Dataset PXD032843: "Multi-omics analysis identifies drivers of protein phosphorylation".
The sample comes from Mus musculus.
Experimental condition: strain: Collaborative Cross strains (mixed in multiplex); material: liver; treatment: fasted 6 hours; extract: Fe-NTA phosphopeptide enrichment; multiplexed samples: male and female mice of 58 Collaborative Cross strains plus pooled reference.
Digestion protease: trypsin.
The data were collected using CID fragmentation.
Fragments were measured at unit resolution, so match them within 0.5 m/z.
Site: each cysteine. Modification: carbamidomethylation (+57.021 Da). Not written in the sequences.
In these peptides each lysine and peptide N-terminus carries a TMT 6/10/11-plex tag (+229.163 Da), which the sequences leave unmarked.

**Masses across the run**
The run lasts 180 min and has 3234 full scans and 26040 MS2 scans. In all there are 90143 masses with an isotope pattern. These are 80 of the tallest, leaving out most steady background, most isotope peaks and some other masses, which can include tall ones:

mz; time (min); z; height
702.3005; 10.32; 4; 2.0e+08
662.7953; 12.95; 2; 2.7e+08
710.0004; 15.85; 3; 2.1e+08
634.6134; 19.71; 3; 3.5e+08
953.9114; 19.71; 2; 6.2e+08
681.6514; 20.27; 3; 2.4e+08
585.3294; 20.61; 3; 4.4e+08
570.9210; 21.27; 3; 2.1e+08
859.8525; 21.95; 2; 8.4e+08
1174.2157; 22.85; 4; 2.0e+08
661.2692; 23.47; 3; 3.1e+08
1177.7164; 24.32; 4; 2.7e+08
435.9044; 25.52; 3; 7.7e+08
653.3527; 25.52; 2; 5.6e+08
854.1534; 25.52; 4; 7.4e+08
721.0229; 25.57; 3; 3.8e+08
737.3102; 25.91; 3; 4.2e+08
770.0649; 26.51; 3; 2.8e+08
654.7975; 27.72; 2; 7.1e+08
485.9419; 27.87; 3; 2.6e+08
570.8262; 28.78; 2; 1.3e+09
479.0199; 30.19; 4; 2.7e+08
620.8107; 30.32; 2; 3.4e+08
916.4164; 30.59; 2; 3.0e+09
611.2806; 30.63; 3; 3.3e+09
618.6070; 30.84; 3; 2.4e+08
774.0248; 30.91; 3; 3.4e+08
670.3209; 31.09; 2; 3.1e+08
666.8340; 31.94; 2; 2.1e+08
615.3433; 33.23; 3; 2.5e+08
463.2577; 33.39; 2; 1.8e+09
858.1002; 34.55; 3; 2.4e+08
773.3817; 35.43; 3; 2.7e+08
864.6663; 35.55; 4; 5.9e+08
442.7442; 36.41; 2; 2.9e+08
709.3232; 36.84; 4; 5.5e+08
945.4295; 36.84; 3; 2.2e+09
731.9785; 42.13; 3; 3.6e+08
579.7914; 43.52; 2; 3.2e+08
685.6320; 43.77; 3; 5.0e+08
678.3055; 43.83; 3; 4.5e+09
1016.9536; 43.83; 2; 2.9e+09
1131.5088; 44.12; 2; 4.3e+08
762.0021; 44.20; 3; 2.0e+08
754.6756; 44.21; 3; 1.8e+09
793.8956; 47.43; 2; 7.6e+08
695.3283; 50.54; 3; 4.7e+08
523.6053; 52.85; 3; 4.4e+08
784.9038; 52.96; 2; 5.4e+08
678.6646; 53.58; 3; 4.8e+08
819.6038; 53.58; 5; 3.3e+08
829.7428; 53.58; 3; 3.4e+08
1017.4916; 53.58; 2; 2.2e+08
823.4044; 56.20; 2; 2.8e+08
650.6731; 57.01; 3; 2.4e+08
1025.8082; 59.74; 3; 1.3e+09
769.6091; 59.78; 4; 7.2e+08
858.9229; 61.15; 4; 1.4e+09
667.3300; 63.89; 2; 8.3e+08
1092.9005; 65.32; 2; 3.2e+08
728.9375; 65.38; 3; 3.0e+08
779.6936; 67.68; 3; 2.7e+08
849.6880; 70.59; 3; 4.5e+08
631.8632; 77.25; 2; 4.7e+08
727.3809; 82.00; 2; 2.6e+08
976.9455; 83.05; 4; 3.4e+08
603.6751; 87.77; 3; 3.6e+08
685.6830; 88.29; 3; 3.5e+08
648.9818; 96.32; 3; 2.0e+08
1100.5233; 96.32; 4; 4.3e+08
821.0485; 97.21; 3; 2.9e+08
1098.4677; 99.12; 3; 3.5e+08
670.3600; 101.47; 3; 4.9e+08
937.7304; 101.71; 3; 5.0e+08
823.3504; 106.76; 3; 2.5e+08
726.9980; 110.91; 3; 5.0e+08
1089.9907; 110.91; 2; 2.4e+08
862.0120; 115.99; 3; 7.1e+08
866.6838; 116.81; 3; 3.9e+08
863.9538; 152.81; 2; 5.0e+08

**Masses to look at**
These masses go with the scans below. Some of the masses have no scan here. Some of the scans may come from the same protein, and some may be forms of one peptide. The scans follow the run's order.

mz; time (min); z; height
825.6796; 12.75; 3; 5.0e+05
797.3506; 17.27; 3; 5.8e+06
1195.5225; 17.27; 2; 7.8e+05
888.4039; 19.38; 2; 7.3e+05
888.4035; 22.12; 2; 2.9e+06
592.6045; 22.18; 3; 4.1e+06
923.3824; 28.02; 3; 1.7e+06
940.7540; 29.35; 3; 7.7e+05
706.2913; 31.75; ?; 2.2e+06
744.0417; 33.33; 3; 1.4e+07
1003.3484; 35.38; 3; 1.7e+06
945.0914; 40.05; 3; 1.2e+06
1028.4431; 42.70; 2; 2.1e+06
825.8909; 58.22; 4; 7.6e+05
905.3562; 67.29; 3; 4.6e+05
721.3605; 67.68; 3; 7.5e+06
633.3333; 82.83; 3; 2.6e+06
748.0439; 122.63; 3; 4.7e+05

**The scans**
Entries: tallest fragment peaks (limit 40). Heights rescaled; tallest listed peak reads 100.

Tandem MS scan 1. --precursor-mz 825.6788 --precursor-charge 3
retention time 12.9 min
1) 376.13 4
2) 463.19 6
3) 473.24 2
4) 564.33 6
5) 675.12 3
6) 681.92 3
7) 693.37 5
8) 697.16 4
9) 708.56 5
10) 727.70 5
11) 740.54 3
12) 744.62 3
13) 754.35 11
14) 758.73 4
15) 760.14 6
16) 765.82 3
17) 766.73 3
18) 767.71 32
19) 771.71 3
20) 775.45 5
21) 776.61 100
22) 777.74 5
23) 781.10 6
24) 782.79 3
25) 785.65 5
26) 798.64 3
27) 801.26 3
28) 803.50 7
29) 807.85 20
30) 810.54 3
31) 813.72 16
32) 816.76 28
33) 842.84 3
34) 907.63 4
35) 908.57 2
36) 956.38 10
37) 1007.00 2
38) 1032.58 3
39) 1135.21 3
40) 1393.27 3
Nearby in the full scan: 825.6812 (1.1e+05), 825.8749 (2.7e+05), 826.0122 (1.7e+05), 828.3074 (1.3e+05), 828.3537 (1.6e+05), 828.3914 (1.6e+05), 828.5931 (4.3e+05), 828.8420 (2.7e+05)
Call: DGQT[+79.9663]DS[+79.9663]AAEESSSQETSK
ID confidence: low, 55%
Other candidates: DGQTDS[+79.9663]AAEES[+79.9663]SSQETSK (very low, 10%); DGQTDS[+79.9663]AAEESS[+79.9663]SQETSK (very low, 5%); DGQT[+79.9663]DSAAEES[+79.9663]SSQETSK (very low, 5%); something else (very low, 25%)
These differ only in where the modification sits.
From: Peregrin (Brpf1, B2RRD7), if the peptide is right
Assigned peaks (best match):
m/z 776.61: y(13)-H3PO4^2
m/z 816.76: y(13)-NH3^2 or y(13)-H2O^2
m/z 956.38: b(15)^2
m/z 803.50: y(5)-H2O
m/z 564.33: y(3)
m/z 463.19: y(2)
m/z 693.37: y(4)
m/z 376.13: y(1)
m/z 1393.27: b(10)
m/z 842.84: b(14)-H3PO4^2
m/z 1135.21: b(8)
m/z 1007.00: b(16)^2

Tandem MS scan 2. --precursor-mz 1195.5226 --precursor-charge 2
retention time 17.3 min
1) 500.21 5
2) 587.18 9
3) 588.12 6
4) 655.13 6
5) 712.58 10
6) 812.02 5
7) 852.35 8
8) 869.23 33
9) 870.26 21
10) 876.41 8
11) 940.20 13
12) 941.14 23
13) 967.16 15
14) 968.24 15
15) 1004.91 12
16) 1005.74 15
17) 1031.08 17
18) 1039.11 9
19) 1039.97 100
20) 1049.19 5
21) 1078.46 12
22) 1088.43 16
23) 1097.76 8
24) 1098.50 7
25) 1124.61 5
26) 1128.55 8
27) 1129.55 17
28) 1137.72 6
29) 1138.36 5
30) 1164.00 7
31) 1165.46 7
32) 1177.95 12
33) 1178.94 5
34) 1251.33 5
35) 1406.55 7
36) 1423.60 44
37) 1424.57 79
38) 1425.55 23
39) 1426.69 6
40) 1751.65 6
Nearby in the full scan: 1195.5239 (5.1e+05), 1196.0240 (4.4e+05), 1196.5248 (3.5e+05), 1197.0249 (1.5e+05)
Call: AAQSPQQHSSGDPTEEES[+79.9663]PV
ID confidence: high, 98%
Other candidates: none
From: Monocarboxylate transporter 1 (Slc16a1, P53986)
Assigned peaks:
m/z 1423.60: b(12)
m/z 869.23: y(8)-H3PO4
m/z 1088.43: b(18)^2 or b(19)-H3PO4^2
m/z 967.16: y(8)
m/z 940.20: b(7)
m/z 1004.91: b(17)^2
m/z 712.58: b(12)^2
m/z 587.18: b(4)
m/z 852.35: y(7)-H2O
m/z 1406.55: b(12)-NH3
m/z 500.21: b(3)
m/z 1251.33: b(10)

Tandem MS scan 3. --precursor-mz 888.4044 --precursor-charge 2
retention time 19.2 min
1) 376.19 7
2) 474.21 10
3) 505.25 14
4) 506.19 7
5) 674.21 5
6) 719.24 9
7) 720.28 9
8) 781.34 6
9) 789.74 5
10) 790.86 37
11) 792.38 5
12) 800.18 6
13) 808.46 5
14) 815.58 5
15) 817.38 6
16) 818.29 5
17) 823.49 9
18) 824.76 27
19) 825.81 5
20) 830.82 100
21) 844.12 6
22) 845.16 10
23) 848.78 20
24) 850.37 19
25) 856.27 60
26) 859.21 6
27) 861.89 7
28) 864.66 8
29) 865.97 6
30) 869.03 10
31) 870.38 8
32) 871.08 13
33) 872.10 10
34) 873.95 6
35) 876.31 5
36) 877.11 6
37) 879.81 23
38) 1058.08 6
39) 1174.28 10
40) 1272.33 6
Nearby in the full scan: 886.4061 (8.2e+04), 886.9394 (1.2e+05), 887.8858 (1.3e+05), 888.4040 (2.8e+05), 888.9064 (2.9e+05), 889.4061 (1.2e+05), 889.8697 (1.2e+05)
Call: EDEAS[+79.9663]TDVDEK
ID confidence: medium, 65%
Other candidates: EDEAST[+79.9663]DVDEK (very low, 25%)
These differ only in where the modification sits.
From: Monocarboxylate transporter 1 (Slc16a1, P53986)
Assigned peaks (best match):
m/z 505.25: y(2)
m/z 474.21: b(2)
m/z 719.24: y(4)
m/z 376.19: y(1)
m/z 844.12: b(6)-H3PO4
m/z 817.38: y(5)-NH3
m/z 674.21: b(4)

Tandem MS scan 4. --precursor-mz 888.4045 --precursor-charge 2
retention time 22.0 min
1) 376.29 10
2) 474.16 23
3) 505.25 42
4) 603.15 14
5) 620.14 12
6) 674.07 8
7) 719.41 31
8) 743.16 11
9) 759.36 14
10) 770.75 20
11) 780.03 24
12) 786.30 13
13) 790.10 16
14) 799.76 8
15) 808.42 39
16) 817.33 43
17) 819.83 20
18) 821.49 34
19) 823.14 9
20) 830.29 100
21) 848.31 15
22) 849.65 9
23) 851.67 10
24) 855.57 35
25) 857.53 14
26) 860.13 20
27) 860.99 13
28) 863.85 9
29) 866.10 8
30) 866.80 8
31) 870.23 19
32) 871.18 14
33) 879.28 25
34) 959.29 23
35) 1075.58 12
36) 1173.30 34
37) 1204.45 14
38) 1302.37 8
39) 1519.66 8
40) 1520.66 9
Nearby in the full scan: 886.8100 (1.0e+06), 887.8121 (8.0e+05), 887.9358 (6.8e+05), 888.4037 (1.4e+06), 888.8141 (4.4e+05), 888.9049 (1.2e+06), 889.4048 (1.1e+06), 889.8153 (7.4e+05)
Call: EDEAS[+79.9663]TDVDEK
ID confidence: low, 60%
Other candidates: EDEAST[+79.9663]DVDEK (very low, 35%)
These differ only in where the modification sits.
From: Monocarboxylate transporter 1 (Slc16a1, P53986)
Assigned peaks (best match):
m/z 817.33: y(5)-NH3
m/z 505.25: y(2)
m/z 1173.30: y(8)
m/z 719.41: y(4)
m/z 879.28: prec-H2O^2
m/z 959.29: b(7)-H3PO4
m/z 474.16: b(2)
m/z 1204.45: y(9)-H3PO4
m/z 603.15: b(3)
m/z 1075.58: y(8)-H3PO4
m/z 620.14: y(3)
m/z 743.16: b(5)-H3PO4
m/z 376.29: y(1)
m/z 823.14: b(5)-H2O
m/z 1302.37: y(9) or b(10)-H3PO4
m/z 674.07: b(4)

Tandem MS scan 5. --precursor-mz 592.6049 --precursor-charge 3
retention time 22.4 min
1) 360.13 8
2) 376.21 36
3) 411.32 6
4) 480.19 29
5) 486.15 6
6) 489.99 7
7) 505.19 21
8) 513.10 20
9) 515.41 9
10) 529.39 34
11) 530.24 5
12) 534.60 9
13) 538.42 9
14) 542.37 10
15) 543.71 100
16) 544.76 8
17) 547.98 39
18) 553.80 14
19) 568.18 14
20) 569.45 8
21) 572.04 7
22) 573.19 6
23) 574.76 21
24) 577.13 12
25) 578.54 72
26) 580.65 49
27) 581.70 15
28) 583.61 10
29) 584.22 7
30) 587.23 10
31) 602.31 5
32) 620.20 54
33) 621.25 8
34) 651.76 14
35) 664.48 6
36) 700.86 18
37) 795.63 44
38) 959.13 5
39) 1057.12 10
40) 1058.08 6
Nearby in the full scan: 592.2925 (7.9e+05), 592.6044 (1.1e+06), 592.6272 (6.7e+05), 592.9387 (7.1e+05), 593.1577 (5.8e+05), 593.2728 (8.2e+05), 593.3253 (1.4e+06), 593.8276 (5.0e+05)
Call: EDEAS[+79.9663]TDVDEK
ID confidence: fairly high, 85%
Other candidates: EDEAST[+79.9663]DVDEK (very low, 10%)
These differ only in where the modification sits.
From: Monocarboxylate transporter 1 (Slc16a1, P53986)
Assigned peaks (best match):
m/z 578.54: b(8)^2
m/z 620.20: y(3)
m/z 376.21: y(1)
m/z 529.39: b(7)^2
m/z 480.19: b(7)-H3PO4^2
m/z 505.19: y(2)
m/z 651.76: y(9)^2 or b(10)-H3PO4^2
m/z 1057.12: b(7)
m/z 587.23: y(8)^2 or b(9)-H3PO4^2
m/z 538.42: y(8)-H3PO4^2
m/z 360.13: y(4)^2
m/z 621.25: y(3) isotope
m/z 1058.08: b(7) isotope
m/z 959.13: b(7)-H3PO4
m/z 602.31: y(3)-H2O

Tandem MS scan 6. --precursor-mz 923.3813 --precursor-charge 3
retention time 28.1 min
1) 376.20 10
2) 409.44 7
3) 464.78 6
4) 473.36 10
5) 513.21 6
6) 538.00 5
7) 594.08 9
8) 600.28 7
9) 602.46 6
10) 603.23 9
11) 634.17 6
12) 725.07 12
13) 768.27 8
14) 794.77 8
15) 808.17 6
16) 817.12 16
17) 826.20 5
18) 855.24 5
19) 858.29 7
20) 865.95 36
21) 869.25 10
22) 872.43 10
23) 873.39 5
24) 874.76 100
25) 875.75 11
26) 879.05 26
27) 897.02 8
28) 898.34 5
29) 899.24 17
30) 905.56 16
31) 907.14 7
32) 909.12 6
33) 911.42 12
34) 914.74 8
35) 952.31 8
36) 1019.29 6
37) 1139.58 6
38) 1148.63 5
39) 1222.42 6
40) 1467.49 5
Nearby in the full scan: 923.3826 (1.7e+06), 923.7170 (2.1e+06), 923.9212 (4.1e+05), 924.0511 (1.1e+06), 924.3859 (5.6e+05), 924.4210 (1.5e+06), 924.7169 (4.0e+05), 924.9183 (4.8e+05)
Call: AFGESSTES[+79.9663]DEDEEEGCSHK
ID confidence: low, 40%
Other candidates: AFGESS[+79.9663]TESDEDEEEGCSHK (very low, 20%); AFGES[+79.9663]STESDEDEEEGCSHK (very low, 20%); AFGESST[+79.9663]ESDEDEEEGCSHK (very low, 15%)
These differ only in where the modification sits.
From: E3 ubiquitin-protein ligase PPP1R11 (Ppp1r11, Q8K1L5)
Assigned peaks (best match):
m/z 865.95: y(12)^2
m/z 817.12: y(5) or y(12)-H3PO4^2
m/z 725.07: y(10)^2 or b(11)^2
m/z 376.20: y(1)
m/z 603.23: b(9)^2 or y(8)^2
m/z 768.27: y(18)-H2O^3
m/z 409.44: y(5)^2
m/z 600.28: y(3)
m/z 1222.42: b(10)-H3PO4
m/z 634.17: b(4)
m/z 808.17: b(6)
m/z 513.21: y(2)

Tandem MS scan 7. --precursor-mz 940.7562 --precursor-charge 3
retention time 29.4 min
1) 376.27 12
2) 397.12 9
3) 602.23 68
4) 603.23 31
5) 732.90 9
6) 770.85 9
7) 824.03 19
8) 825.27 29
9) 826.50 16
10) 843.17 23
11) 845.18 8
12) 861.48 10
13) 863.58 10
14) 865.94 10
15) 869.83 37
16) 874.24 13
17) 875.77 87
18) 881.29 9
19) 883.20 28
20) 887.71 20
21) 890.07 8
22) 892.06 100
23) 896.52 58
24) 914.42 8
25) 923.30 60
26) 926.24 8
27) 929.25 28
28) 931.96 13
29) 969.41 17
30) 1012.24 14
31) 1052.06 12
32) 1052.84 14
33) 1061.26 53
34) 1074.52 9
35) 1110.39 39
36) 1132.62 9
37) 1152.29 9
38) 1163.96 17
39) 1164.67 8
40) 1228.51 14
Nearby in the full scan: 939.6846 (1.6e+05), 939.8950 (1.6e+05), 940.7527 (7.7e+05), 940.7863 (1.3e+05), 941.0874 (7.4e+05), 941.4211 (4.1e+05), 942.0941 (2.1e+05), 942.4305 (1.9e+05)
Call: S[+79.9663]PTSTNSSVHTGS[+79.9663]DVEQDPEK
ID confidence: very low, 25%
Other candidates: SPTS[+79.9663]TNSSVHTGS[+79.9663]DVEQDPEK (very low, 10%); S[+79.9663]PTSTNSS[+79.9663]VHTGSDVEQDPEK (very low, 10%); S[+79.9663]PTSTNSSVHT[+79.9663]GSDVEQDPEK (very low, 10%); something else (low, 45%)
These differ only in where the modification sits.
From: Protein kinase C binding protein 1 (Zmynd8, Q80Y82), if the peptide is right
Assigned peaks (best match):
m/z 875.77: y(13)^2
m/z 602.23: y(3)
m/z 1061.26: b(18)-H3PO4^2 or y(17)-H2O^2
m/z 1110.39: b(18)^2
m/z 869.83: y(14)-H3PO4^2
m/z 603.23: y(3) isotope
m/z 825.27: b(14)-H3PO4^2
m/z 1163.96: y(19)^2 or y(20)-H3PO4^2
m/z 1052.84: b(17)^2
m/z 874.24: b(14)^2
m/z 376.27: y(1)
m/z 397.12: b(1)

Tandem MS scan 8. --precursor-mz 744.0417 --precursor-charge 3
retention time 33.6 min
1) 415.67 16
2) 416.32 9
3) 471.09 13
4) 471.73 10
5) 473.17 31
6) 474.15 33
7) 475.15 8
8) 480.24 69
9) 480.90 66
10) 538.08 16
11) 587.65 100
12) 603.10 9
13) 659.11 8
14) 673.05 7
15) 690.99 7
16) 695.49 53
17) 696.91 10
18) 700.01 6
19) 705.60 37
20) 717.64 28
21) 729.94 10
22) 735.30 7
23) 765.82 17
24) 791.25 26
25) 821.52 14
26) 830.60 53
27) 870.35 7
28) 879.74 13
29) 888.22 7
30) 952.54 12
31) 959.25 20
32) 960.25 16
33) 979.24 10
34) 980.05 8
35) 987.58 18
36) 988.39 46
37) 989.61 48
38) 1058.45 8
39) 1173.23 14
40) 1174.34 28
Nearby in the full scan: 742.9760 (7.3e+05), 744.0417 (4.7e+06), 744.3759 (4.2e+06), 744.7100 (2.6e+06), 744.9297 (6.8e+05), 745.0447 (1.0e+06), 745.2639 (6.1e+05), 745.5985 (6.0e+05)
Call: EDEAS[+79.9663]TDVDEKPK
ID confidence: fairly high, 85%
Other candidates: EDEAST[+79.9663]DVDEKPK (very low, 10%)
These differ only in where the modification sits.
From: Monocarboxylate transporter 1 (Slc16a1, P53986)
Assigned peaks (best match):
m/z 587.65: y(6)^2 or b(9)-H3PO4^2
m/z 480.24: b(7)-H3PO4^2 or y(4)^2
m/z 695.49: y(8)^2
m/z 830.60: y(3)
m/z 474.15: b(2)
m/z 473.17: y(2)
m/z 959.25: b(7)-H3PO4 or y(4)
m/z 415.67: y(3)^2
m/z 879.74: b(11)^2
m/z 729.94: y(9)-H3PO4^2
m/z 471.73: b(6)^2
m/z 603.10: b(3)
m/z 1058.45: b(8)-H3PO4
m/z 475.15: b(2) isotope

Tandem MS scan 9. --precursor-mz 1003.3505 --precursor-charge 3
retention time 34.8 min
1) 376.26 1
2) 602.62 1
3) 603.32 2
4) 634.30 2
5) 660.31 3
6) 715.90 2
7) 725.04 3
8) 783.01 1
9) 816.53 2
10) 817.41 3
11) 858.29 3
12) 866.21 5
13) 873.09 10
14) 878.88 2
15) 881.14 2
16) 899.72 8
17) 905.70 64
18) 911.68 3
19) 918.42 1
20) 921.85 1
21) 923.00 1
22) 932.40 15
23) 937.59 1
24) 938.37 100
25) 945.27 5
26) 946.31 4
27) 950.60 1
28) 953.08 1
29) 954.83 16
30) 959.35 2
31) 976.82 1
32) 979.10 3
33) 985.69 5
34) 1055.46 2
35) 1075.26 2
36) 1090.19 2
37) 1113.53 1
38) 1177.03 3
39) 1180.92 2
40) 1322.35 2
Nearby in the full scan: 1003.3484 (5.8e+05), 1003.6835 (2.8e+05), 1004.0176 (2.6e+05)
Call: AFGES[+79.9663]S[+79.9663]T[+79.9663]ES[+79.9663]DEDEEEGCSHK
ID confidence: fairly high, 90%
Other candidates: none
From: E3 ubiquitin-protein ligase PPP1R11 (Ppp1r11, Q8K1L5)
Assigned peaks:
m/z 866.21: y(12)^2
m/z 817.41: y(5)
m/z 725.04: y(10)^2
m/z 660.31: y(9)^2
m/z 634.30: b(4)
m/z 1055.46: y(15)-H3PO4^2
m/z 1075.26: y(7)

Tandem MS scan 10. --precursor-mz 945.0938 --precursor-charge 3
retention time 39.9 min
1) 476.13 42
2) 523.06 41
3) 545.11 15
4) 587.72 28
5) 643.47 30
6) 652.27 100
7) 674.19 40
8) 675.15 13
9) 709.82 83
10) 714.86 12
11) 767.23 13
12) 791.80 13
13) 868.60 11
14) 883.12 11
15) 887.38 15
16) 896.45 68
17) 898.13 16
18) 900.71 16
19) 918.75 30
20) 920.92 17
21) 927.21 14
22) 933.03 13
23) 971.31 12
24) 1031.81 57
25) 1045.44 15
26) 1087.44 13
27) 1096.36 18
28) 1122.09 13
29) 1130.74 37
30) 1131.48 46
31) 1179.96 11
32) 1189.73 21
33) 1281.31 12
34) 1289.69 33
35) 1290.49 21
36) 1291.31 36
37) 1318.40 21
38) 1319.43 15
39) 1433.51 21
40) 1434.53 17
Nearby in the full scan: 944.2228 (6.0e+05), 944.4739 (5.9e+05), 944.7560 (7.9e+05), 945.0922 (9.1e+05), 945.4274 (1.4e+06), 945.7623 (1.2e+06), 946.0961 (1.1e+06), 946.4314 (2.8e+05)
Call: DNLTLWTADSAGEEGGDWPEEPQS
ID confidence: low, 60%
Other candidates: something else (low, 40%)
From: 14-3-3 protein sigma (Sfn, Q9JJ20), if the peptide is right
Assigned peaks: nothing assigned

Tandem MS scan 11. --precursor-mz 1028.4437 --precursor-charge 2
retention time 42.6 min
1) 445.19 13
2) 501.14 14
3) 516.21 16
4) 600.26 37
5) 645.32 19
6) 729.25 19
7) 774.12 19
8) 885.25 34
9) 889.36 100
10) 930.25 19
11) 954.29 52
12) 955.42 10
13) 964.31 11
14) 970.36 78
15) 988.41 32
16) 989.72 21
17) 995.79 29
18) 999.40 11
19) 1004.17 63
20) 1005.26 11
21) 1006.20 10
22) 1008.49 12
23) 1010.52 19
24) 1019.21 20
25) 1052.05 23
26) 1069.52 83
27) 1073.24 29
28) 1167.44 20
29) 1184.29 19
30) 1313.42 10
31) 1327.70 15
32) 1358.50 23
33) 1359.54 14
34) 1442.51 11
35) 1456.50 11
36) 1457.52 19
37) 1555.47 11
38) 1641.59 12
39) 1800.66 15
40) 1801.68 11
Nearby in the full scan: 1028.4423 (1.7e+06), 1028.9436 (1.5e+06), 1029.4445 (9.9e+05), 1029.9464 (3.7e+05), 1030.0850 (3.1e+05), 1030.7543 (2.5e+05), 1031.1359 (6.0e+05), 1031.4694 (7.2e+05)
Call: SGAAEEDDS[+79.9663]GVEVYYR
ID confidence: high, 99%
Other candidates: none
From: Protein RRP5 homolog (Pdcd11, Q6NS46)
Assigned peaks:
m/z 889.36: b(7)
m/z 1069.52: y(9)-H3PO4
m/z 1004.17: b(8)
m/z 954.29: y(8)-H3PO4
m/z 600.26: y(4)
m/z 885.25: y(7)
m/z 1073.24: b(9)-H3PO4
m/z 1358.50: b(12)-H3PO4
m/z 1019.21: prec-H2O^2
m/z 1167.44: y(9)
m/z 729.25: y(5)
m/z 774.12: b(6)
m/z 645.32: b(5)
m/z 1184.29: y(10)-H3PO4
m/z 1457.52: b(13)-H3PO4
m/z 516.21: b(4)
m/z 1359.54: b(12)-H3PO4 isotope
m/z 501.14: y(3)
m/z 445.19: b(3)
m/z 1641.59: y(15)-H3PO4
m/z 1442.51: y(12)-H3PO4
m/z 1555.47: b(13)
m/z 1005.26: b(8) isotope
m/z 1456.50: b(12)
m/z 1313.42: y(11)-H3PO4
m/z 955.42: y(8)-H3PO4 isotope

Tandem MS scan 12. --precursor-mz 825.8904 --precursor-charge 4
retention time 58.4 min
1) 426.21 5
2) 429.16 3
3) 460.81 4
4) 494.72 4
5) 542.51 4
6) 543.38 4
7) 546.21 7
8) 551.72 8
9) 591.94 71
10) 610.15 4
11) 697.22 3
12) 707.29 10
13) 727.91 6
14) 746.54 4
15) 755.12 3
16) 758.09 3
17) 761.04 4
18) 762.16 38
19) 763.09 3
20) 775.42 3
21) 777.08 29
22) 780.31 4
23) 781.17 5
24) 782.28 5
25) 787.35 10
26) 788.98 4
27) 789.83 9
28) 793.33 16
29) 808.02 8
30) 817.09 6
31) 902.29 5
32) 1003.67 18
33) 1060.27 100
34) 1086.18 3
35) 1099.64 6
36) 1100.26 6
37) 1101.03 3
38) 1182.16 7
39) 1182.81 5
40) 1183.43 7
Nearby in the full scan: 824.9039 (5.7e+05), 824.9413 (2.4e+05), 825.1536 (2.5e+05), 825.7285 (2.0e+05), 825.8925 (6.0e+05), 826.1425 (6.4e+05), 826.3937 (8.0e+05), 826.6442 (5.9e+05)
Call: IHPQSQPQEDTSPESDIPPPPNSS[+79.9663]PPGR
ID confidence: medium, 75%
Other candidates: IHPQSQPQEDTSPESDIPPPPNS[+79.9663]SPPGR (very low, 15%)
These differ only in where the modification sits.
From: Neutrophil cytosol factor 2 (Ncf2, O70145)
Assigned peaks (best match):
m/z 1060.27: b(17)^2
m/z 591.94: y(11)^2
m/z 777.08: y(7)-NH3
m/z 1003.67: b(16)^2
m/z 793.33: y(8)-H3PO4
m/z 789.83: b(12)^2
m/z 426.21: y(4)
m/z 460.81: b(6)^2
m/z 775.42: b(5)-NH3

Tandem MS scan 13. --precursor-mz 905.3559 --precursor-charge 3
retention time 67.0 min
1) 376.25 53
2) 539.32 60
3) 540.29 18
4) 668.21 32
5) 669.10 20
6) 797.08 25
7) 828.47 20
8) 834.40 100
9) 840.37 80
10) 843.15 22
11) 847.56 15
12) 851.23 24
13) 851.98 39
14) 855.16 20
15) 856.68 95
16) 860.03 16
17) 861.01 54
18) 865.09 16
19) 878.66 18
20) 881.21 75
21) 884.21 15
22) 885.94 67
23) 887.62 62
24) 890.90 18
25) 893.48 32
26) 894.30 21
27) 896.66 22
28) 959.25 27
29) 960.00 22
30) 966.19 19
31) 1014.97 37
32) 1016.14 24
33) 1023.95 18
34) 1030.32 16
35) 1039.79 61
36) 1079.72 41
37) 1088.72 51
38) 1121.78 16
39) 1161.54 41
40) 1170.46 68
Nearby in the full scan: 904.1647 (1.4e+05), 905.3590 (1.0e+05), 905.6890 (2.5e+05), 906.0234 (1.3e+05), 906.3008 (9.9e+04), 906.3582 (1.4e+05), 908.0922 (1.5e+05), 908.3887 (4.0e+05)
Call: GDNWYS[+79.9663]EDEDT[+79.9663]DTEEYK
ID confidence: low, 40%
Other candidates: GDNWY[+79.9663]S[+79.9663]EDEDTDTEEYK (very low, 15%); GDNWY[+79.9663]SEDEDT[+79.9663]DTEEYK (very low, 15%); GDNWYS[+79.9663]EDEDTDT[+79.9663]EEYK (very low, 5%); something else (very low, 25%)
These differ only in where the modification sits.
From: Chaperone Ric-8B (Ric8b, Q80XE1)
Assigned peaks (best match):
m/z 539.32: y(2)
m/z 376.25: y(1)
m/z 1088.72: b(15)^2
m/z 1161.54: b(7)
m/z 1014.97: b(14)-H2O^2
m/z 668.21: y(3)
m/z 959.25: b(13)^2
m/z 851.23: b(11)^2
m/z 1023.95: b(14)^2
m/z 540.29: y(2) isotope
m/z 860.03: b(12)-H3PO4^2

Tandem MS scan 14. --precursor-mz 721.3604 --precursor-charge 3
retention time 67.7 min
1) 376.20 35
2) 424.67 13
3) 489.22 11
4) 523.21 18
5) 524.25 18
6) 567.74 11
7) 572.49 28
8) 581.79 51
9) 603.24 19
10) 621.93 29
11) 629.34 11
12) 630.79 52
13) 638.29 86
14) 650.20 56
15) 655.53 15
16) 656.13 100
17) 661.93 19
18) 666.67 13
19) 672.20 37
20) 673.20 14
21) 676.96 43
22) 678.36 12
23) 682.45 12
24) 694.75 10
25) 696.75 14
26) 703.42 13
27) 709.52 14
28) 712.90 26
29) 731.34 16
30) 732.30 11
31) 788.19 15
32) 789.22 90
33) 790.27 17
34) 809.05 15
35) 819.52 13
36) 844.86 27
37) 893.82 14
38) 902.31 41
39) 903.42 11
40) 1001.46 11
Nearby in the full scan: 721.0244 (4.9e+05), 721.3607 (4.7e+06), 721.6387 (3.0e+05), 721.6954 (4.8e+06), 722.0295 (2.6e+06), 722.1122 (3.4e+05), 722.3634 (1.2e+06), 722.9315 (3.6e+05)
Call: S[+79.9663]RS[+79.9663]PESQVIGENIK
ID confidence: medium, 70%
Other candidates: SRS[+79.9663]PES[+79.9663]QVIGENIK (very low, 25%)
These differ only in where the modification sits.
From: Zinc finger Ran-binding domain-containing protein 2 (Zranb2, D3Z4U0)
Assigned peaks (best match):
m/z 789.22: y(5)
m/z 638.29: b(9)-H3PO4^2
m/z 630.79: b(8)^2
m/z 902.31: y(6)
m/z 376.20: y(1)
m/z 844.86: b(13)-H3PO4^2
m/z 603.24: y(3)
m/z 790.27: y(5) isotope
m/z 731.34: b(11)-H3PO4^2
m/z 788.19: b(12)-H3PO4^2
m/z 893.82: b(13)^2
m/z 666.67: b(10)-H3PO4^2
m/z 424.67: b(5)-H3PO4^2
m/z 678.36: b(9)-H2O^2
m/z 1001.46: y(7)
m/z 489.22: y(2)
m/z 903.42: y(6) isotope

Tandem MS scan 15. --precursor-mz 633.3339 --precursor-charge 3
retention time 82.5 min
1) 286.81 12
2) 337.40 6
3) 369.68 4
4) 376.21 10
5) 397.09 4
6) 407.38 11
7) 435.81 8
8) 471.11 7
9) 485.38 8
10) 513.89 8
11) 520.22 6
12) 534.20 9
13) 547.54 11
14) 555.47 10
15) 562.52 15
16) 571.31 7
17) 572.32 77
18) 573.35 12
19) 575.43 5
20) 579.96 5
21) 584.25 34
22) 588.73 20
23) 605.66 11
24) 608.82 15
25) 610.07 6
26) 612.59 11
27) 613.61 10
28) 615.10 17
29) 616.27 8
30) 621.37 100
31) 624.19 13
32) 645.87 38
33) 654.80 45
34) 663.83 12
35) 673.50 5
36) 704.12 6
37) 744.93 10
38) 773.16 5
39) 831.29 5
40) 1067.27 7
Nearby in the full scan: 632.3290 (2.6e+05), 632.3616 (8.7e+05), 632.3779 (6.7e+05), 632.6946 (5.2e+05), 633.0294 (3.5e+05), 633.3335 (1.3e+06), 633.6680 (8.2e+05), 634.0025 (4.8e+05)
Call: S[+79.9663]PPLS[+79.9663]PVGTTPVK
ID confidence: high, 98%
Other candidates: none
From: Ashwin (Q922M7)
Assigned peaks:
m/z 572.32: y(3)
m/z 654.80: y(10)^2 or b(10)-H2O^2
m/z 588.73: y(9)-H2O^2
m/z 615.10: b(10)-H3PO4^2
m/z 663.83: b(10)^2 or b(11)-H3PO4^2
m/z 286.81: y(3)^2
m/z 573.35: y(3) isotope
m/z 407.38: y(6)-H2O^2
m/z 605.66: y(10)-H3PO4^2
m/z 555.47: y(3)-NH3
m/z 376.21: y(1)
m/z 534.20: b(7)^2
m/z 513.89: b(8)-H3PO4^2
m/z 435.81: b(6)-H3PO4^2
m/z 337.40: y(4)^2
m/z 673.50: y(4)
m/z 397.09: b(1)

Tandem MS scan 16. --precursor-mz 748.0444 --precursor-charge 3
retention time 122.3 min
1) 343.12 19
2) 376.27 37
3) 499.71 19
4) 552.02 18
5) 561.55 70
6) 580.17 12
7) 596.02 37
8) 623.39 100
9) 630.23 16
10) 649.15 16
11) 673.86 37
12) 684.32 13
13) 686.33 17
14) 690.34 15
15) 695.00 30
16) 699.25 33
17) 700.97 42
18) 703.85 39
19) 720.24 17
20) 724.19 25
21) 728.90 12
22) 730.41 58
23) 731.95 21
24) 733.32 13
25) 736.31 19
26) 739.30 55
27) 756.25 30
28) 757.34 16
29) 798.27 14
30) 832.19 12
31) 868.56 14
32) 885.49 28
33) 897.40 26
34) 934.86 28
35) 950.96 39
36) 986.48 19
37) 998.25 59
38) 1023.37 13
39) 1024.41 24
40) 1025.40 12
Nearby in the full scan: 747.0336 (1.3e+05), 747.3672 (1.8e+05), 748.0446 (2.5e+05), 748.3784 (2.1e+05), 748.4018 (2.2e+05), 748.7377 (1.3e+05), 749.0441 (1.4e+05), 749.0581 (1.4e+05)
Call: no reliable match

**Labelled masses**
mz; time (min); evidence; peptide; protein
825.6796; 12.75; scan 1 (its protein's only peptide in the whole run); DGQT[+79.9663]DS[+79.9663]AAEESSSQETSK (uncertain); Brpf1, if the peptide is right (rests on one peptide)
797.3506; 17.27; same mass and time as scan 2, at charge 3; AAQSPQQHSSGDPTEEES[+79.9663]PV; Slc16a1
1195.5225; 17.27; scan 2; AAQSPQQHSSGDPTEEES[+79.9663]PV; Slc16a1
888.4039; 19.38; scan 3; EDEAS[+79.9663]TDVDEK (site uncertain); Slc16a1
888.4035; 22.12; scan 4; EDEAS[+79.9663]TDVDEK (site uncertain); Slc16a1
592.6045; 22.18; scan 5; EDEAS[+79.9663]TDVDEK (site uncertain); Slc16a1
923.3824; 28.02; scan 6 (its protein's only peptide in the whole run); AFGESSTES[+79.9663]DEDEEEGCSHK (site uncertain); Ppp1r11 (rests on one peptide)
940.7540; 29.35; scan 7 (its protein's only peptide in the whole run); S[+79.9663]PTSTNSSVHTGS[+79.9663]DVEQDPEK (only a guess); Zmynd8, if the peptide is right (rests on one peptide)
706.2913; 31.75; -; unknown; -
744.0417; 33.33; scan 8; EDEAS[+79.9663]TDVDEKPK (site uncertain); Slc16a1
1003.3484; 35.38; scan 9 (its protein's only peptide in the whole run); AFGES[+79.9663]S[+79.9663]T[+79.9663]ES[+79.9663]DEDEEEGCSHK; Ppp1r11 (rests on one peptide)
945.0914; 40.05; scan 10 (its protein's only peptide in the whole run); DNLTLWTADSAGEEGGDWPEEPQS (uncertain); Sfn, if the peptide is right (rests on one peptide)
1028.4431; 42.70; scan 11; SGAAEEDDS[+79.9663]GVEVYYR; Pdcd11
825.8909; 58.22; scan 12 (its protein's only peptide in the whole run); IHPQSQPQEDTSPESDIPPPPNSS[+79.9663]PPGR (site uncertain); Ncf2 (rests on one peptide)
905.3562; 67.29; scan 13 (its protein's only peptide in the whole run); GDNWYS[+79.9663]EDEDT[+79.9663]DTEEYK (site uncertain); Ric8b (rests on one peptide)
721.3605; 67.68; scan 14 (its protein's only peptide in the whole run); S[+79.9663]RS[+79.9663]PESQVIGENIK (site uncertain); Zranb2 (rests on one peptide)
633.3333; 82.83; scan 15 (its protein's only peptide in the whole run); S[+79.9663]PPLS[+79.9663]PVGTTPVK; Ashwin (Q922M7) (rests on one peptide)
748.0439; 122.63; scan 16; unknown; -

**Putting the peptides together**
- Scans 2, 3, 4, 5 and 8: 3 peptides of Monocarboxylate transporter 1 (Slc16a1, P53986). These scans cover residues 457-469 and 474-493 of its 493 residues.